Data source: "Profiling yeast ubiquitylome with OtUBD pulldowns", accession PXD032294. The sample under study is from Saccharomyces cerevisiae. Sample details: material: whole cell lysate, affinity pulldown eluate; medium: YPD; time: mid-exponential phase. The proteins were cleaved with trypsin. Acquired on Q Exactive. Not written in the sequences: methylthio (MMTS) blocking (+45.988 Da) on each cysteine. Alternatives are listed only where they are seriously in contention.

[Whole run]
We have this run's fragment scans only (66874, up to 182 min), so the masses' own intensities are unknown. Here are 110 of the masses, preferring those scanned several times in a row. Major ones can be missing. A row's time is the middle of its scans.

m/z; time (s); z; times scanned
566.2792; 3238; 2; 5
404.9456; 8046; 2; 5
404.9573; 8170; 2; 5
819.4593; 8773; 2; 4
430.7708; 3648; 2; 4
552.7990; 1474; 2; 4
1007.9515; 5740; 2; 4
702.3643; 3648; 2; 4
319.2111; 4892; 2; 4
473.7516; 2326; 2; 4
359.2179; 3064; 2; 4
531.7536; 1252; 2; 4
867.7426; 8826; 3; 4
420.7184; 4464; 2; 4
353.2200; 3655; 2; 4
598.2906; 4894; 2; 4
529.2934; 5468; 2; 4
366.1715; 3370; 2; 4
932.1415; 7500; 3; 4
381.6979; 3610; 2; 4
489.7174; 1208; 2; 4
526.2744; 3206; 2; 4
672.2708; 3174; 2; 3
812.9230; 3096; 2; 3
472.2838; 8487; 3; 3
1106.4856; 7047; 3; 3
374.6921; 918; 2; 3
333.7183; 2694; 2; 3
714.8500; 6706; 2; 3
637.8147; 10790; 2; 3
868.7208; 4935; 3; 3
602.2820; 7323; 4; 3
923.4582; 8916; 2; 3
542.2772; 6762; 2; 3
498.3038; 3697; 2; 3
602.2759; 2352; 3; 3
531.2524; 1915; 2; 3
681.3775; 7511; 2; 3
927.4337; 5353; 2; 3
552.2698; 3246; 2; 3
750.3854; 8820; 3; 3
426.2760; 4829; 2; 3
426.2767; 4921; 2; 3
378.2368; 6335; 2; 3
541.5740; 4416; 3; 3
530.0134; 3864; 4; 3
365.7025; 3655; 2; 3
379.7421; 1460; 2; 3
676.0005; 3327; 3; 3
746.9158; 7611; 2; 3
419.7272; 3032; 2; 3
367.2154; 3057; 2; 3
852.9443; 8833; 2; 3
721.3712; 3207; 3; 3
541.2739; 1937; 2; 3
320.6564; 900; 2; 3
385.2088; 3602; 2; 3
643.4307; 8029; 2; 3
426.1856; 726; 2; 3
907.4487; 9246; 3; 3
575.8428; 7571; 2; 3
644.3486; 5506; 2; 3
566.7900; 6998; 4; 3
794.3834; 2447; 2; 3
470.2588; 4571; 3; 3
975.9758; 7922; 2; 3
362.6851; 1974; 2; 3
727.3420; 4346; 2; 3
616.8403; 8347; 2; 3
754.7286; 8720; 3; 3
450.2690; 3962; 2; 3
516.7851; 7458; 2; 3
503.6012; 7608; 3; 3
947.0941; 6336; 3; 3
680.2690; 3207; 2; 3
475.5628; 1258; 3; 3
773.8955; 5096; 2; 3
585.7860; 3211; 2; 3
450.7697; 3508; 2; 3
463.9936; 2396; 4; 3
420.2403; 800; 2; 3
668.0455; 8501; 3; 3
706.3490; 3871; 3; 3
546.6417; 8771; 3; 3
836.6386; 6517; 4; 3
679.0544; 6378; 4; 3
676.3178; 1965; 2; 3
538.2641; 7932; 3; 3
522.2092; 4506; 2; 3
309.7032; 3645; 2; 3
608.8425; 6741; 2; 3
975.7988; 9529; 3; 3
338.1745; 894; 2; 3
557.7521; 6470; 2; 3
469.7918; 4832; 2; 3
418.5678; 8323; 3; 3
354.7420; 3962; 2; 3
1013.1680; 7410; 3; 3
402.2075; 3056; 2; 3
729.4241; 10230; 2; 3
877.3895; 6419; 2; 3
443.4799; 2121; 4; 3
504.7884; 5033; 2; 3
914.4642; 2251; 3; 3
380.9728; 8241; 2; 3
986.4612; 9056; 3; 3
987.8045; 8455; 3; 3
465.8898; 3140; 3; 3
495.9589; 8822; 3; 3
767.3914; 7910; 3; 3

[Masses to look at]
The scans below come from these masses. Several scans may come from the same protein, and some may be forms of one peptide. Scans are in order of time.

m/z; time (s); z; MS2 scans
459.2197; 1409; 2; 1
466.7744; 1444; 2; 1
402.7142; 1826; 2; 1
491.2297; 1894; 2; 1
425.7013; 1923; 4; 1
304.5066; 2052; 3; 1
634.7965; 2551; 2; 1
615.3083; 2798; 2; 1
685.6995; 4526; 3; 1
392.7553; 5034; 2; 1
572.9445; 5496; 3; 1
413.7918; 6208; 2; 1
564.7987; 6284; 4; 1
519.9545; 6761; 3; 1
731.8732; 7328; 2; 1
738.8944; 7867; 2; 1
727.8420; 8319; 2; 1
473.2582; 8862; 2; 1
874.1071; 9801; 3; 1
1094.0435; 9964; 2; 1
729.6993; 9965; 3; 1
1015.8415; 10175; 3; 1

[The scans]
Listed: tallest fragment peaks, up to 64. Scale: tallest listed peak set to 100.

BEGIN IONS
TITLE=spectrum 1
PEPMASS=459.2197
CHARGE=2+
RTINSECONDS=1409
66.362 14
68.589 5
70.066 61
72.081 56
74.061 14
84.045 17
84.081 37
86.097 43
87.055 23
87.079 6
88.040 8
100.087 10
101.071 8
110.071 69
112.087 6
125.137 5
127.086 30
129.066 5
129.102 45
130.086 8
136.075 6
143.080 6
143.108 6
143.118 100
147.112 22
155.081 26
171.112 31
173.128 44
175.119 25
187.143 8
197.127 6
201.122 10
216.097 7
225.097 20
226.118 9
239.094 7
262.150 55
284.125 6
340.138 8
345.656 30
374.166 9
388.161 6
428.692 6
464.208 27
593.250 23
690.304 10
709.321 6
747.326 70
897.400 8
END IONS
Top hit: AVGPESDSR
Estimated probability: 99%
From: Protein SPA2 (SPA2, P23201)
Ion assignments: imm(P) 70.066 | imm(V) 72.081 | imm(E-H2O) 84.045 | imm(D) 88.040 | imm(R-NH3) 112.087 | GP-CO internal 127.086 | a2+ 143.118 | GP internal 155.081 | b2+ 171.112 | y1+ 175.119 | y2+ 262.150 | GPE internal 284.125 | y6++ 345.656 | y7++ 374.166 | y4+ 464.208 | y5+ 593.250 | y6+ 690.304 | y7+ 747.326

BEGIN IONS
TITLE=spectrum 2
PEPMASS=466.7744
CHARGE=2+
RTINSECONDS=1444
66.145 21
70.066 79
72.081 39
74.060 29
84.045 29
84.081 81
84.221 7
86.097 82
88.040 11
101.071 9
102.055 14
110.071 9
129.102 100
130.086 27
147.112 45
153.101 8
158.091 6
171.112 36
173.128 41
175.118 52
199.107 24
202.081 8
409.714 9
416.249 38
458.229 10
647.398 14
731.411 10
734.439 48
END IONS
Top hit: TPSSATLKK
Estimated probability: 90%
From: Protein SPA2 (SPA2, P23201)
Ion assignments: imm(P) 70.066 | a1+ 74.060 | imm(K-NH3) 84.081 | imm(L/I) 86.097 | y1-H2O+ 129.102 | y1-NH3+ 130.086 | y1+ 147.112 | a2+ 171.112 | b2+ 199.107 | y8++ 416.249 | y6+ 647.398 | y7+ 734.439

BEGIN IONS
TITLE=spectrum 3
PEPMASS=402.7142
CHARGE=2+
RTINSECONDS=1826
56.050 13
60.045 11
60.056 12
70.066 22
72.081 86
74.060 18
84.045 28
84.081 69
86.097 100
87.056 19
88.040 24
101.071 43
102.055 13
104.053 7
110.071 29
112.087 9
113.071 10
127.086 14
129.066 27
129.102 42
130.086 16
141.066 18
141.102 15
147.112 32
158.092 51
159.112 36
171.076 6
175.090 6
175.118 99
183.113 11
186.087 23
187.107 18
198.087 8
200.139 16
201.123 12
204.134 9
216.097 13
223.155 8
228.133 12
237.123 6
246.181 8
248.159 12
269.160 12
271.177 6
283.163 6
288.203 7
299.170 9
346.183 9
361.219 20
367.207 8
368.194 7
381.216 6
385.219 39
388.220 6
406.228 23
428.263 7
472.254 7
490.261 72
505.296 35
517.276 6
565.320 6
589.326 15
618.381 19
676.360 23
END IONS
Top hit: GASVESVR
Estimated probability: 99%
From: Protein SPA2 (SPA2, P23201)
Ion assignments: imm(S) 60.045 | imm(V) 72.081 | imm(E-H2O) 84.045 | a2+ 101.071 | imm(E) 102.055 | imm(R-NH3) 112.087 | b2+ 129.066 | y1-NH3+ 158.092 | y1+ 175.118 | b3-H2O+ 198.087 | b3+ 216.097 | y4-NH3++ 237.123 | y3+ 361.219 | y4-H2O+ 472.254 | y4+ 490.261 | y5+ 589.326 | y6+ 676.360
Likely interfering peptide: NAIVGTTK [z=2] - y1+ 147.112 | b2+ 186.087 | y2+ 248.159 | b3+ 299.170 | y4+ 406.228 | y5+ 505.296 | y6+ 618.381

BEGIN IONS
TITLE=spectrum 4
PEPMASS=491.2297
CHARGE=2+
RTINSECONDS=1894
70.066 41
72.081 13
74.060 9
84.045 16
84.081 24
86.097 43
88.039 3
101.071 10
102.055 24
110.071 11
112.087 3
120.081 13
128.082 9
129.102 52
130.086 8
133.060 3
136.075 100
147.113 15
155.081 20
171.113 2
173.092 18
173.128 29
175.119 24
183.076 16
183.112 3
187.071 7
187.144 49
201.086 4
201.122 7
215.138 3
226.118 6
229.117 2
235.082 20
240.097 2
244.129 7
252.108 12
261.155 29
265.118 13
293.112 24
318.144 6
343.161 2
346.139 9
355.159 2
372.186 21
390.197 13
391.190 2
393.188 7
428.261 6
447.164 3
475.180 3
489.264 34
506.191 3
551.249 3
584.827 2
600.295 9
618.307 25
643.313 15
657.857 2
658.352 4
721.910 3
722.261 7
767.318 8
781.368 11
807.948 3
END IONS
Top hit: EAYEVENK
Estimated probability: 99%
From: Sulfite reductase [NADPH] flavoprotein component (MET10, P39692)
Ion assignments: imm(V) 72.081 | imm(E-H2O) 84.045 | imm(K-NH3) 84.081 | a1+ 102.055 | y1-H2O+ 129.102 | y1-NH3+ 130.086 | imm(Y) 136.075 | y1+ 147.113 | a2+ 173.092 | b2-H2O+ 183.076 | b2+ 201.086 | y2-NH3+ 244.129 | y2+ 261.155 | VEN internal 343.161 | b3-H2O+ 346.139 | y3-H2O+ 372.186 | y3+ 390.197 | y6++ 391.190 | b4-H2O+ 475.180 | y4+ 489.264 | y5-H2O+ 600.295 | y5+ 618.307 | y6+ 781.368

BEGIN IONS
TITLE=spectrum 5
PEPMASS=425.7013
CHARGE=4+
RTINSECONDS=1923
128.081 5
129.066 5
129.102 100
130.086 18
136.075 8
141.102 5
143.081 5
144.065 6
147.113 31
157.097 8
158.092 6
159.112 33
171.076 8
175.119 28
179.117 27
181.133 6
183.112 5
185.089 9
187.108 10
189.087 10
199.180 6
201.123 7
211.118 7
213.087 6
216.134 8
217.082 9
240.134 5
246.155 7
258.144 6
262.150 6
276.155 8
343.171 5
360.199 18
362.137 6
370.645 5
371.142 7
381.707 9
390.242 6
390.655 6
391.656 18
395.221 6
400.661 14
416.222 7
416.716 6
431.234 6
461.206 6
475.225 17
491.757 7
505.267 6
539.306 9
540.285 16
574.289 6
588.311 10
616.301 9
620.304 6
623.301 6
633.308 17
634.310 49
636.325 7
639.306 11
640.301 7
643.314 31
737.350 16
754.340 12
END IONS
Top hit: TSTDTDPDEAKLNHR
Estimated probability: 90%
From: Protein kinase C-like 1 (PKC1, P24583)
Ion assignments: y1-NH3+ 158.092 | b2-H2O+ 171.076 | y1+ 175.119 | b2+ 189.087 | y8++ 491.757 | y4+ 539.306 | y9++ 540.285 | b14-H2O++ 754.340

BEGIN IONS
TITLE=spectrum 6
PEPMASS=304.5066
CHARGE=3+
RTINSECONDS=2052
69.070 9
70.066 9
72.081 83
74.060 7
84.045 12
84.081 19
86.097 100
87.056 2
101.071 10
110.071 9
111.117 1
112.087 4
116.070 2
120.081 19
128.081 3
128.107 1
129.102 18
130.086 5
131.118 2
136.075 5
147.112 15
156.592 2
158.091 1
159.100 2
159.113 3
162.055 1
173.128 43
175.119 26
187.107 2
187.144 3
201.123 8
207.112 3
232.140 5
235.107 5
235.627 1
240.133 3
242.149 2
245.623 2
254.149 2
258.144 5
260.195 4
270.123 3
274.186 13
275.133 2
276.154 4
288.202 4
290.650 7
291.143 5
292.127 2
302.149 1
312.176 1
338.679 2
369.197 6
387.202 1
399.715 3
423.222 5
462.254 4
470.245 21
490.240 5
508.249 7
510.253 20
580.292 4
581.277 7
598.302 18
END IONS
Top hit: ISLQTHGR
Estimated probability: 99%
From: Protein kinase C-like 1 (PKC1, P24583)
Ion assignments: imm(T) 74.060 | imm(Q-NH3) 84.045 | imm(L/I) 86.097 | imm(Q) 101.071 | imm(H) 110.071 | imm(R-NH3) 112.087 | y1-NH3+ 158.091 | a2+ 173.128 | y1+ 175.119 | b2+ 201.123 | y2+ 232.140 | y4++ 235.627 | LQ internal 242.149 | y5-H2O++ 290.650 | y5-NH3++ 291.143 | y3+ 369.197 | y7++ 399.715 | y4+ 470.245 | y5-H2O+ 580.292 | y5-NH3+ 581.277 | y5+ 598.302

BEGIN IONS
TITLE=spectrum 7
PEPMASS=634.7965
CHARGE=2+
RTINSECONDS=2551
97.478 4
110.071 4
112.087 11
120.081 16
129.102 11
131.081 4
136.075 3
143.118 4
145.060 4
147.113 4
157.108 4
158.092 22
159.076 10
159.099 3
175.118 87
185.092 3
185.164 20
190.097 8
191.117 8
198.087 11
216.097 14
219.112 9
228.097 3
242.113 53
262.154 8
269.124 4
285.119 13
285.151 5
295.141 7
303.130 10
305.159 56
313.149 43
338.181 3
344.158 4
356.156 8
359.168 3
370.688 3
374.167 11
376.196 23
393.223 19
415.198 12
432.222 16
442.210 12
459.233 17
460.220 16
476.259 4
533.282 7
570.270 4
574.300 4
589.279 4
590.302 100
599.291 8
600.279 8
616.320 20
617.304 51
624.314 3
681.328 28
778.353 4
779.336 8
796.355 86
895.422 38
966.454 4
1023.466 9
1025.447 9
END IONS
Top hit: ASSGAVN[Deamidated]GTSFNR
Estimated probability: 98%
From: Nuclear GTP-binding protein NUG1 (NUG1, P40010)
Ion assignments: imm(R-NH3) 112.087 | imm(F) 120.081 | a2+ 131.081 | y1-H2O+ 157.108 | y1-NH3+ 158.092 | b2+ 159.076 | y1+ 175.118 | SGA-H2O internal 198.087 | SGA internal 216.097 | b3-H2O+ 228.097 | b4-H2O+ 285.119 | b4+ 303.130 | b5-H2O+ 356.156 | b5+ 374.167 | y5+ 624.314 | y6+ 681.328 | y7-H2O+ 778.353 | y7-NH3+ 779.336 | y7+ 796.355 | y8+ 895.422 | y9+ 966.454

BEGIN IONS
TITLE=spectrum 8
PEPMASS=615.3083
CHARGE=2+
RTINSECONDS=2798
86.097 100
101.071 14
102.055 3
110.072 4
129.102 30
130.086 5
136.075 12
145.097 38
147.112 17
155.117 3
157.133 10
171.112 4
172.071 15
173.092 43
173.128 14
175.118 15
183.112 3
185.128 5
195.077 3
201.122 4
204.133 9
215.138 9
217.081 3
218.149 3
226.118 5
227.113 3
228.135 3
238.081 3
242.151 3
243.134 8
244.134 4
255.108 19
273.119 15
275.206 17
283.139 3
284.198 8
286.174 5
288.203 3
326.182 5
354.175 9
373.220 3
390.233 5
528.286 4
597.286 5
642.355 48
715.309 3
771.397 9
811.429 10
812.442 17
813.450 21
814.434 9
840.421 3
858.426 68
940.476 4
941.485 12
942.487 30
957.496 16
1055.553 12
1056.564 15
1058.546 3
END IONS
Top hit: GNTVSEPQEIR
Estimated probability: 99%
From: Protein SPA2 (SPA2, P23201)
Ion assignments: imm(L/I) 86.097 | imm(Q) 101.071 | imm(E) 102.055 | b2+ 172.071 | TV-CO internal 173.128 | y1+ 175.118 | TV-H2O internal 183.112 | TV internal 201.122 | EI-CO internal 215.138 | SE internal 217.081 | PQ internal 226.118 | EI internal 243.134 | b3-H2O+ 255.108 | b3+ 273.119 | y2+ 288.203 | b4-H2O+ 354.175 | y5+ 642.355 | y6+ 771.397 | y7-H2O+ 840.421 | y7+ 858.426 | y8-NH3+ 940.476 | y8+ 957.496 | y9+ 1058.546

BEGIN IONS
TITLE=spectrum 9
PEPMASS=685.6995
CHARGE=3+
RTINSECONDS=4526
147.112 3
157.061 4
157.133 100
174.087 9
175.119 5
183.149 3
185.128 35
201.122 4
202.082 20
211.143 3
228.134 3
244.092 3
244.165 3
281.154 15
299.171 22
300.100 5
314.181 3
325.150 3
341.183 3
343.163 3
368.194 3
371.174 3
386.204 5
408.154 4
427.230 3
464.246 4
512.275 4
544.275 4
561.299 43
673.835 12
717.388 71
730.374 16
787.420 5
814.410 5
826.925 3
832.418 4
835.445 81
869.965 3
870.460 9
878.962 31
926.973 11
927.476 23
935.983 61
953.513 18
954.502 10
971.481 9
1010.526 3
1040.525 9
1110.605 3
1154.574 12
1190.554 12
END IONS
Top hit: AINSPIIRPSSSN[Deamidated]GVPTTSR
Estimated probability: 99%
From: Protein SPA2 (SPA2, P23201)
Ion assignments: a2+ 157.133 | NS-CO internal 174.087 | y1+ 175.119 | PI-CO internal 183.149 | b2+ 185.128 | NS internal 202.082 | PI internal 211.143 | IN internal 228.134 | y5++ 281.154 | b3+ 299.171 | b4-H2O+ 368.194 | b4+ 386.204 | y4+ 464.246 | y5-NH3+ 544.275 | y5+ 561.299 | y13++ 673.835 | y7+ 717.388 | y14++ 730.374 | b16-H2O++ 787.420 | y8-H2O+ 814.410 | y16-NH3++ 826.925 | y8+ 832.418 | y16++ 835.445 | y17-H2O++ 869.965 | y17++ 878.962 | y18-H2O++ 926.973 | y18-NH3++ 927.476 | y18++ 935.983 | y12+ 1190.554

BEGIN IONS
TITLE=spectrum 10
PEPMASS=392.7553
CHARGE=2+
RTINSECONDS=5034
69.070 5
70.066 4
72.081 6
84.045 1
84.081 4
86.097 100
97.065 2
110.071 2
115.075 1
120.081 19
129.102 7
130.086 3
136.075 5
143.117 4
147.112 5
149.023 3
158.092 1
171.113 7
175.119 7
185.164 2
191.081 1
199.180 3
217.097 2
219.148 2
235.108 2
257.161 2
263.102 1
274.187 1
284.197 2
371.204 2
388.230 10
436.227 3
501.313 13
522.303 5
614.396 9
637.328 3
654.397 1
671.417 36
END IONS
Top hit: IGLINVR
Estimated probability: 99%
From: Sulfite reductase [NADPH] flavoprotein component (MET10, P39692)
Ion assignments: imm(V) 72.081 | imm(L/I) 86.097 | a2+ 143.117 | y1-NH3+ 158.092 | b2+ 171.113 | y1+ 175.119 | y2-NH3+ 257.161 | y2+ 274.187 | b3+ 284.197 | y3-NH3+ 371.204 | y3+ 388.230 | y4+ 501.313 | y5+ 614.396 | y6-NH3+ 654.397 | y6+ 671.417

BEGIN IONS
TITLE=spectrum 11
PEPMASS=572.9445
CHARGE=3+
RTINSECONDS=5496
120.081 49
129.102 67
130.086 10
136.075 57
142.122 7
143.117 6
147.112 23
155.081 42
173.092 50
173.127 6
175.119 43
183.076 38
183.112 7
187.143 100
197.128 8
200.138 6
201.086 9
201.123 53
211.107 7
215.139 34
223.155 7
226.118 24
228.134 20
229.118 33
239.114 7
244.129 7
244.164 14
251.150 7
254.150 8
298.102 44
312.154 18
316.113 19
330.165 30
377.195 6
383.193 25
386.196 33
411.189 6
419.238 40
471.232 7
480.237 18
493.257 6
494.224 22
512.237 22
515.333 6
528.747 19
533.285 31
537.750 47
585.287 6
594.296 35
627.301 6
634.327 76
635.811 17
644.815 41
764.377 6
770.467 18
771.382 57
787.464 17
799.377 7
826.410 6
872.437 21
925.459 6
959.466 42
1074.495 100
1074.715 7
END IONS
Top hit: EADLTIDSTHTNPFR
Estimated probability: 99%
From: Protein kinase C-like 1 (PKC1, P24583)
Ion assignments: imm(F) 120.081 | a2+ 173.092 | y1+ 175.119 | b2-H2O+ 183.076 | LT-CO internal 187.143 | LT-H2O internal 197.128 | b2+ 201.086 | DL-CO internal 201.123 | LT internal 215.139 | DL internal 229.118 | TH internal 239.114 | b3-H2O+ 298.102 | DLT-H2O internal 312.154 | b3+ 316.113 | DLT internal 330.165 | y6-H2O++ 377.195 | y6++ 386.196 | b4-H2O+ 411.189 | y3+ 419.238 | y8-H2O++ 471.232 | y8++ 480.237 | b5-H2O+ 512.237 | y9-H2O++ 528.747 | y4+ 533.285 | y9++ 537.750 | y10-H2O++ 585.287 | y10++ 594.296 | y5+ 634.327 | y11-H2O++ 635.811 | y11++ 644.815 | y6+ 771.382 | y7+ 872.437 | y8+ 959.466 | y9+ 1074.495

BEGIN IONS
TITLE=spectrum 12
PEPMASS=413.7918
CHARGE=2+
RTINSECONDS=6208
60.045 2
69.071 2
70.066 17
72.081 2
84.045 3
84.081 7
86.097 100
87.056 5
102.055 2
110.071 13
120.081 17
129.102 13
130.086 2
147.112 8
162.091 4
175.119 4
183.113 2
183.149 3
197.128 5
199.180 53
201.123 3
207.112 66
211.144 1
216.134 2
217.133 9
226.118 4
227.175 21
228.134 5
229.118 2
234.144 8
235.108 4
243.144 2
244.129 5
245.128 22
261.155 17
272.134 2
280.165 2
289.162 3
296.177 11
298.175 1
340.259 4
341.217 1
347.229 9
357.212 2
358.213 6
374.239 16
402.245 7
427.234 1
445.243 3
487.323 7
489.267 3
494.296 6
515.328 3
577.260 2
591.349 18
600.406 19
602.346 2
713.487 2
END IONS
Top hit: LILILNK
Estimated probability: 90%
From: Nuclear GTP-binding protein NUG1 (NUG1, P40010) (or a close relative)
Ion assignments: imm(K-NH3) 84.081 | imm(L/I) 86.097 | imm(N) 87.056 | y1-H2O+ 129.102 | y1-NH3+ 130.086 | y1+ 147.112 | a2+ 199.180 | b2+ 227.175 | LN internal 228.134 | y2-H2O+ 243.144 | y2-NH3+ 244.129 | y2+ 261.155 | b3+ 340.259 | ILN internal 341.217 | y3-NH3+ 357.212 | y3+ 374.239 | y4+ 487.323 | y5+ 600.406 | y6+ 713.487

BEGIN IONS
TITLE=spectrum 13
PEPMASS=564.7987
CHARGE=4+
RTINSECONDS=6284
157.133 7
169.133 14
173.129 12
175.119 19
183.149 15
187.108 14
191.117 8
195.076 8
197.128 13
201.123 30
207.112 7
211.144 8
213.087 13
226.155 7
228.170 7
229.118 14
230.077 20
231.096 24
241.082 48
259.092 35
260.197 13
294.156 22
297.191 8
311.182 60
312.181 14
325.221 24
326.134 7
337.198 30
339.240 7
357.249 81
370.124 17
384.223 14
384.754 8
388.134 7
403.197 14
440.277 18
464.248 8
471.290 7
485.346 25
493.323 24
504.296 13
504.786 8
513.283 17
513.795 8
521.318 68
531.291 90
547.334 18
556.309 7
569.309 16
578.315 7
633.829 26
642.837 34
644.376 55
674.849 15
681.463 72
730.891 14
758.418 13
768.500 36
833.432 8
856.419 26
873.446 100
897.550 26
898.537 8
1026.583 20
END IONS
Top hit: KPASFLNDVEEEESPVKPLK
Estimated probability: 99%
From: Protein SPA2 (SPA2, P23201)
Ion assignments: PV-CO internal 169.133 | PL-CO internal 183.149 | PV internal 197.128 | VE-CO internal 201.123 | PL internal 211.144 | b2+ 226.155 | VK internal 228.170 | VE internal 229.118 | ND internal 230.077 | EE-CO internal 231.096 | EE-H2O internal 241.082 | EE internal 259.092 | y2+ 260.197 | b3+ 297.191 | PVK internal 325.221 | y3-H2O+ 339.240 | y3+ 357.249 | EEE-H2O internal 370.124 | b4+ 384.223 | y7++ 384.754 | EEE internal 388.134 | PASF internal 403.197 | y4+ 485.346 | y9-H2O++ 504.786 | b5-H2O+ 513.283 | y9++ 513.795 | b5+ 531.291 | y10-H2O++ 569.309 | y10++ 578.315 | y11-H2O++ 633.829 | y11++ 642.837 | b6+ 644.376 | y6+ 681.463 | b7+ 758.418 | y7+ 768.500 | b8-NH3+ 856.419 | b8+ 873.446 | y8+ 897.550 | y9+ 1026.583

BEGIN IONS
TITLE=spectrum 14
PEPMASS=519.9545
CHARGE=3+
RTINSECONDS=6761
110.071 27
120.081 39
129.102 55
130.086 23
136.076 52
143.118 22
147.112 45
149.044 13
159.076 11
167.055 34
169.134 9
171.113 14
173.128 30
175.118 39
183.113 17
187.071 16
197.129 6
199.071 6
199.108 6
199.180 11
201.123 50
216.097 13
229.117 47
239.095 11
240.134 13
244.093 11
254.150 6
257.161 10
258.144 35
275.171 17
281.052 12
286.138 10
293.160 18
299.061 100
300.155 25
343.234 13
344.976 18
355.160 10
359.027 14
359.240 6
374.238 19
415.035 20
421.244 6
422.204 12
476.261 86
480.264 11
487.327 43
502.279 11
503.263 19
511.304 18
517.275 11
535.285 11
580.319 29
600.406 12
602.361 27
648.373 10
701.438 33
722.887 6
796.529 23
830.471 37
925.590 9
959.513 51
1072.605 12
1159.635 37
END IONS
Top hit: IDAVSLEEVDKLAR
Estimated probability: 99%
From: Ribosome-interacting GTPase 2 (RBG2, P53295)
Ion assignments: y1+ 175.118 | a2+ 201.123 | b2+ 229.117 | AVS-H2O internal 240.134 | AVS internal 258.144 | DAV internal 286.138 | b3+ 300.155 | y3+ 359.240 | y8++ 480.264 | y10++ 580.319 | y5+ 602.361 | y6+ 701.438 | y13++ 722.887 | y7+ 830.471 | y8+ 959.513 | y9+ 1072.605 | y10+ 1159.635

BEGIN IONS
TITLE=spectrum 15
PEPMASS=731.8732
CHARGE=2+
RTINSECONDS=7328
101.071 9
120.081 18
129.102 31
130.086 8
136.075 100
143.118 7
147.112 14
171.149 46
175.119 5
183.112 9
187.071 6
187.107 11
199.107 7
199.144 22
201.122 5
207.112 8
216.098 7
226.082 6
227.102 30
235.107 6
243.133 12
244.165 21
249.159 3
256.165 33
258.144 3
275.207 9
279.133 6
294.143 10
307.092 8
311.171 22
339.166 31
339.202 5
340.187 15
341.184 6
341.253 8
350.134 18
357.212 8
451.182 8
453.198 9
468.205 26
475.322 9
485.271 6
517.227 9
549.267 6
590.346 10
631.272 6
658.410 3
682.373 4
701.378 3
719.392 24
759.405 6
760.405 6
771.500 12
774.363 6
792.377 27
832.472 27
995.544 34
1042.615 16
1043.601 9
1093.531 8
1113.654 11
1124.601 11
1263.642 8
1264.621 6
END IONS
Top hit: [Gln->pyro-Glu]-QNLEYLEDSLKK
Estimated probability: 99%
From: Protein kinase C-like 1 (PKC1, P24583)
Ion assignments: imm(Q) 101.071 | y1-H2O+ 129.102 | y1-NH3+ 130.086 | imm(Y) 136.075 | y1+ 147.112 | b2+ 226.082 | y2+ 275.207 | a3+ 311.171 | b3+ 339.166 | b4-NH3+ 451.182 | b4+ 468.205 | y4+ 475.322 | y5+ 590.346 | b5+ 631.272 | y6-H2O+ 701.378 | y6+ 719.392 | y7+ 832.472 | y8+ 995.544 | y9+ 1124.601

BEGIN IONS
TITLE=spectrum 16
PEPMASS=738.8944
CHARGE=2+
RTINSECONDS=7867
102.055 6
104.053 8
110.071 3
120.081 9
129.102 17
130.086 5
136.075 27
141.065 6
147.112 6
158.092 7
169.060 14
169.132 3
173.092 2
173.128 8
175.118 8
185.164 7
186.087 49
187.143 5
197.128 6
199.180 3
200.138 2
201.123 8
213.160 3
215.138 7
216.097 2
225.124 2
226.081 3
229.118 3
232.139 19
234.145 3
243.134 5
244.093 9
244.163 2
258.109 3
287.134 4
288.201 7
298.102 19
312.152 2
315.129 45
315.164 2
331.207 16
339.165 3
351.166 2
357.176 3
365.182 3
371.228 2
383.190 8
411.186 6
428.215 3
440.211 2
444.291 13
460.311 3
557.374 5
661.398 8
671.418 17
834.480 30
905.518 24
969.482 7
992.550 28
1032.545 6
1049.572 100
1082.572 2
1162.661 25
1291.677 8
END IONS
Top hit: ANELGSAYNLLVGR
Estimated probability: 99%
From: ATP-dependent RNA helicase DBP6 (DBP6, P53734)
Ion assignments: imm(E) 102.055 | imm(Y) 136.075 | a2+ 158.092 | b2-NH3+ 169.060 | y1+ 175.118 | LV-CO internal 185.164 | b2+ 186.087 | LV internal 213.160 | EL-CO internal 215.138 | GSA internal 216.097 | EL-H2O internal 225.124 | NE-H2O internal 226.081 | y2+ 232.139 | EL internal 243.134 | NE internal 244.093 | a3+ 287.134 | b3-NH3+ 298.102 | b3+ 315.129 | y3+ 331.207 | NEL-H2O internal 339.165 | NEL internal 357.176 | b4-NH3+ 411.186 | b4+ 428.215 | y4+ 444.291 | y5+ 557.374 | y6+ 671.418 | y7+ 834.480 | y8+ 905.518 | y9+ 992.550 | y10-NH3+ 1032.545 | y10+ 1049.572 | y11+ 1162.661

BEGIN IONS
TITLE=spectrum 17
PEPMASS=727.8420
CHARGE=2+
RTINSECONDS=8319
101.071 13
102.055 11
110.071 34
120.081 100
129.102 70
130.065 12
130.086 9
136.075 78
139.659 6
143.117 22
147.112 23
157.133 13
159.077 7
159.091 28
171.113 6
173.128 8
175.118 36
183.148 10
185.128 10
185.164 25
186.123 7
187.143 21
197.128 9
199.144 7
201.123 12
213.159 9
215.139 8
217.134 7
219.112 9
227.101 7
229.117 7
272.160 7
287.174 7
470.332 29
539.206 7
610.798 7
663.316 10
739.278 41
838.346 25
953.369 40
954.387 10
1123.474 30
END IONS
Top hit: LAFGLDVAECTNR
Estimated probability: 99%
From: Sulfite reductase [NADPH] flavoprotein component (MET10, P39692)
Ion assignments: imm(E) 102.055 | imm(F) 120.081 | a2+ 157.133 | y1+ 175.118 | b2+ 185.128 | y4+ 539.206 | y6+ 739.278 | y7+ 838.346 | y8+ 953.369 | y10+ 1123.474

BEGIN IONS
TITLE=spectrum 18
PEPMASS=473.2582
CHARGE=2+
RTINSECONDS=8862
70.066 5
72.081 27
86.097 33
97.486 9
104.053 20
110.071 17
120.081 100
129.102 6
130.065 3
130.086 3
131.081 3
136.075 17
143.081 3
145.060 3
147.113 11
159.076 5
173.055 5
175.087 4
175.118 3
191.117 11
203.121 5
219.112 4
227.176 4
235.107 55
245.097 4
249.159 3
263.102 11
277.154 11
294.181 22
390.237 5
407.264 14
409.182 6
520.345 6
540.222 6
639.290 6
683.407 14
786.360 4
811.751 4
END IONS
Top hit: DFYLLFK
Estimated probability: 99%
From: Suppressor of yeast profilin deletion (SYP1, P25623)
Ion assignments: imm(L/I) 86.097 | imm(F) 120.081 | y1-H2O+ 129.102 | y1-NH3+ 130.086 | imm(Y) 136.075 | y1+ 147.113 | LL internal 227.176 | a2+ 235.107 | b2+ 263.102 | y2-NH3+ 277.154 | y2+ 294.181 | y3-NH3+ 390.237 | y3+ 407.264 | y4+ 520.345 | y5+ 683.407

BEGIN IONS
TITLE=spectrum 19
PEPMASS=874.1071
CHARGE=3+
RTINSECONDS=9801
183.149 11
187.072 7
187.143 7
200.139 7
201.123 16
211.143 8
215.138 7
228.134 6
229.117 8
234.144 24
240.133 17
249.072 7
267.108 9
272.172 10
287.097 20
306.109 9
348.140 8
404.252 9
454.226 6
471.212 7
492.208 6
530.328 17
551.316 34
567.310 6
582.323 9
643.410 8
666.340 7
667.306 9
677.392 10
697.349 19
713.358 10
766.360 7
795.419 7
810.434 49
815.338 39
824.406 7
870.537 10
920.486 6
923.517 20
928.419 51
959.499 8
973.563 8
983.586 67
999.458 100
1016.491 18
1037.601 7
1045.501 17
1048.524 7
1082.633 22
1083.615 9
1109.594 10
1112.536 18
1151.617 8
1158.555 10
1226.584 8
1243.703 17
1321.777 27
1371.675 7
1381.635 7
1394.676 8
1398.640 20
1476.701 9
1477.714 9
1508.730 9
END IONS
Top hit: DLKPENILLDAN[Deamidated]GNIALCDFGLSK
Estimated probability: 85%
From: Serine/threonine-protein kinase SCH9 (SCH9, P11792)
Ion assignments: DA internal 187.072 | NI-CO internal 200.139 | a2+ 201.123 | NI internal 228.134 | b2+ 229.117 | y2+ 234.144 | N[Deamidated]GN internal 287.097 | y4+ 404.252 | PENI internal 454.226 | y5+ 551.316 | b10-H2O++ 567.310 | y6+ 666.340 | b6+ 697.349 | b7+ 810.434 | y7+ 815.338 | b8+ 923.517 | y8+ 928.419 | y9+ 999.458 | y10+ 1112.536 | b10+ 1151.617 | y11+ 1226.584 | y13+ 1398.640 | b14+ 1508.730

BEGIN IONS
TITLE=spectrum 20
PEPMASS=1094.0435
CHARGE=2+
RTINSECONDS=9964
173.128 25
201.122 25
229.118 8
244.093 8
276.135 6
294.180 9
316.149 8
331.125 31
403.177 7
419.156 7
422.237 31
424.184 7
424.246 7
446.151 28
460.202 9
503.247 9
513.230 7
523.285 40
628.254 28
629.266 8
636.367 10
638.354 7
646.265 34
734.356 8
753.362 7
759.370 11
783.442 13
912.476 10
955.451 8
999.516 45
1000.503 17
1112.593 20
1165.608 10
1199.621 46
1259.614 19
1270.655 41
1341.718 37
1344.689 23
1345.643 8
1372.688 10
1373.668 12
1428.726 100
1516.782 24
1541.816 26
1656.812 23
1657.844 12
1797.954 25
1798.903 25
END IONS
Top hit: SIDSGADISAASISEFLTGAFK
Estimated probability: 99%
From: Sulfite reductase [NADPH] flavoprotein component (MET10, P39692)
Ion assignments: a2+ 173.128 | b2+ 201.122 | ID internal 229.118 | GAD internal 244.093 | GAF internal 276.135 | y2+ 294.180 | b3+ 316.149 | DSGA internal 331.125 | b4+ 403.177 | y4+ 422.237 | b5+ 460.202 | b6-H2O+ 513.230 | y5+ 523.285 | b7-H2O+ 628.254 | y6+ 636.367 | b7+ 646.265 | y7+ 783.442 | y8+ 912.476 | y9+ 999.516 | y10+ 1112.593 | y11+ 1199.621 | y12+ 1270.655 | y14+ 1428.726 | y15+ 1541.816

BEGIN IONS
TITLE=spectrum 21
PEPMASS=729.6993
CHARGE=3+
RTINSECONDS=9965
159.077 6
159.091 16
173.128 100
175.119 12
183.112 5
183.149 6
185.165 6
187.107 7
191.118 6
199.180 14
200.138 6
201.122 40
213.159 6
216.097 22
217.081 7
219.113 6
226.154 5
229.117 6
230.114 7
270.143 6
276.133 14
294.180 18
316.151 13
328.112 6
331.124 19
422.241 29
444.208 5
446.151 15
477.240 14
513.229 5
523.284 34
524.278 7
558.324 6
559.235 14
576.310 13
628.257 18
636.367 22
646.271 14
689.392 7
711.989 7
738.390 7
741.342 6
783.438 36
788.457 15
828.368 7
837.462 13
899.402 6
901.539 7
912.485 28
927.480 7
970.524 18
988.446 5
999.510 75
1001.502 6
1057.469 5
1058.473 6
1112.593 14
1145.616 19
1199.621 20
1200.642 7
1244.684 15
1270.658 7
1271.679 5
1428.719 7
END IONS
Same neutral mass as scan 20, at another charge and at about the same time. Recurring here: that scan's y6+, y7+, y8+, y9+, y10+, y11+, y12+ and y14+.
Top hit: SIDSGADISAASISEFLTGAFK
Estimated probability: 99%
From: Sulfite reductase [NADPH] flavoprotein component (MET10, P39692)
Ion assignments: SA internal 159.077 | a2+ 173.128 | y3++ 183.112 | AF-CO internal 191.118 | b2+ 201.122 | SGA internal 216.097 | SE internal 217.081 | AF internal 219.113 | ID internal 229.117 | SAA internal 230.114 | GAF internal 276.133 | y2+ 294.180 | b3+ 316.151 | DSGA internal 331.124 | y4+ 422.241 | b6-H2O+ 513.229 | y5+ 523.284 | b7-H2O+ 628.257 | y6+ 636.367 | b7+ 646.271 | b8-H2O+ 741.342 | y7+ 783.438 | b9-H2O+ 828.368 | b10-H2O+ 899.402 | y8+ 912.485 | b11+ 988.446 | y9+ 999.510 | b12-H2O+ 1057.469 | b12-H2O+ M+1 1058.473 | y10+ 1112.593 | y11+ 1199.621 | y12+ 1270.658 | y14+ 1428.719

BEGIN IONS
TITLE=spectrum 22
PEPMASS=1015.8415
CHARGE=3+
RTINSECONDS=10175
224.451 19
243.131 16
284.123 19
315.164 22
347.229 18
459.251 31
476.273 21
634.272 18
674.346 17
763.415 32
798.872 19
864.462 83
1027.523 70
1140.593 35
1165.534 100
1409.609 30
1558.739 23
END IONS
Top hit: SVQPLELDFTLLESDSELYTSSLESLK selected as M+2
Estimated probability: 85%
Other contenders: SVQ[Deamidated]PLELDFTLLESDSELYTSSLESLK selected as M+1 (confidence 5%)
A deamidated peptide is hard to tell from a heavier isotope of the unmodified one.
From: ATP-dependent RNA helicase DBP6 (DBP6, P53734)
Ion assignments for the leading candidate: LE internal 243.131 | b3+ 315.164 | y3+ 347.229 | y4+ 476.273 | y7+ 763.415 | y8+ 864.462 | y9+ 1027.523 | y10+ 1140.593 | y14+ 1558.739

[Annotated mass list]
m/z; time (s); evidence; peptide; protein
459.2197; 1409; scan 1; AVGPESDSR; SPA2
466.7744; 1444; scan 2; TPSSATLKK; SPA2
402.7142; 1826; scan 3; GASVESVR; SPA2
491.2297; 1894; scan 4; EAYEVENK; MET10
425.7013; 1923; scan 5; TSTDTDPDEAKLNHR; PKC1
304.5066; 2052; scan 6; ISLQTHGR; PKC1
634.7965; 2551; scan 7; ASSGAVN[Deamidated]GTSFNR; NUG1
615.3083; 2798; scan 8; GNTVSEPQEIR; SPA2
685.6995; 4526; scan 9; AINSPIIRPSSSN[Deamidated]GVPTTSR; SPA2
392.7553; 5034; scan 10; IGLINVR; MET10
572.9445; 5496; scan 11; EADLTIDSTHTNPFR; PKC1
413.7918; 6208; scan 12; LILILNK; NUG1 (or a close relative)
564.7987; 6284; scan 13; KPASFLNDVEEEESPVKPLK; SPA2
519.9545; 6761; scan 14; IDAVSLEEVDKLAR; RBG2
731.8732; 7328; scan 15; [Gln->pyro-Glu]-QNLEYLEDSLKK; PKC1
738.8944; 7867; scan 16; ANELGSAYNLLVGR; DBP6
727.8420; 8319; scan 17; LAFGLDVAECTNR; MET10
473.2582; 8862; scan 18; DFYLLFK; SYP1
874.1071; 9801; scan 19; DLKPENILLDAN[Deamidated]GNIALCDFGLSK; SCH9
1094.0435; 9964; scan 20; SIDSGADISAASISEFLTGAFK; MET10
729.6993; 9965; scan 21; SIDSGADISAASISEFLTGAFK; MET10
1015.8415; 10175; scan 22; SVQPLELDFTLLESDSELYTSSLESLK selected as M+2; DBP6

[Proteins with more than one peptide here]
- Scans 1, 2, 3, 8, 9 and 13: 6 peptides of Protein SPA2 (SPA2, P23201). These scans cover residues 572-591, 596-615, 863-870, 899-907, 1011-1021 and 1060-1068 of its 1466 residues.
- Scans 4, 10, 17, 20 and 21: 4 peptides of Sulfite reductase [NADPH] flavoprotein component (MET10, P39692). These scans cover residues 275-281, 528-540, 544-565 and 634-641 of its 1035 residues.
- Scans 5, 6, 11 and 15: 4 peptides of Protein kinase C-like 1 (PKC1, P24583). These scans cover residues 49-60, 465-479, 622-629 and 743-757 of its 1151 residues.
- Scans 7 and 12: 2 peptides of Nuclear GTP-binding protein NUG1 (NUG1, P40010). These scans cover residues 208-214 and 241-253 of its 520 residues. 1 of the peptides could also come from a close relative.
- Scans 16 and 22: 2 peptides of ATP-dependent RNA helicase DBP6 (DBP6, P53734). These scans cover residues 562-575 and 594-620 of its 629 residues.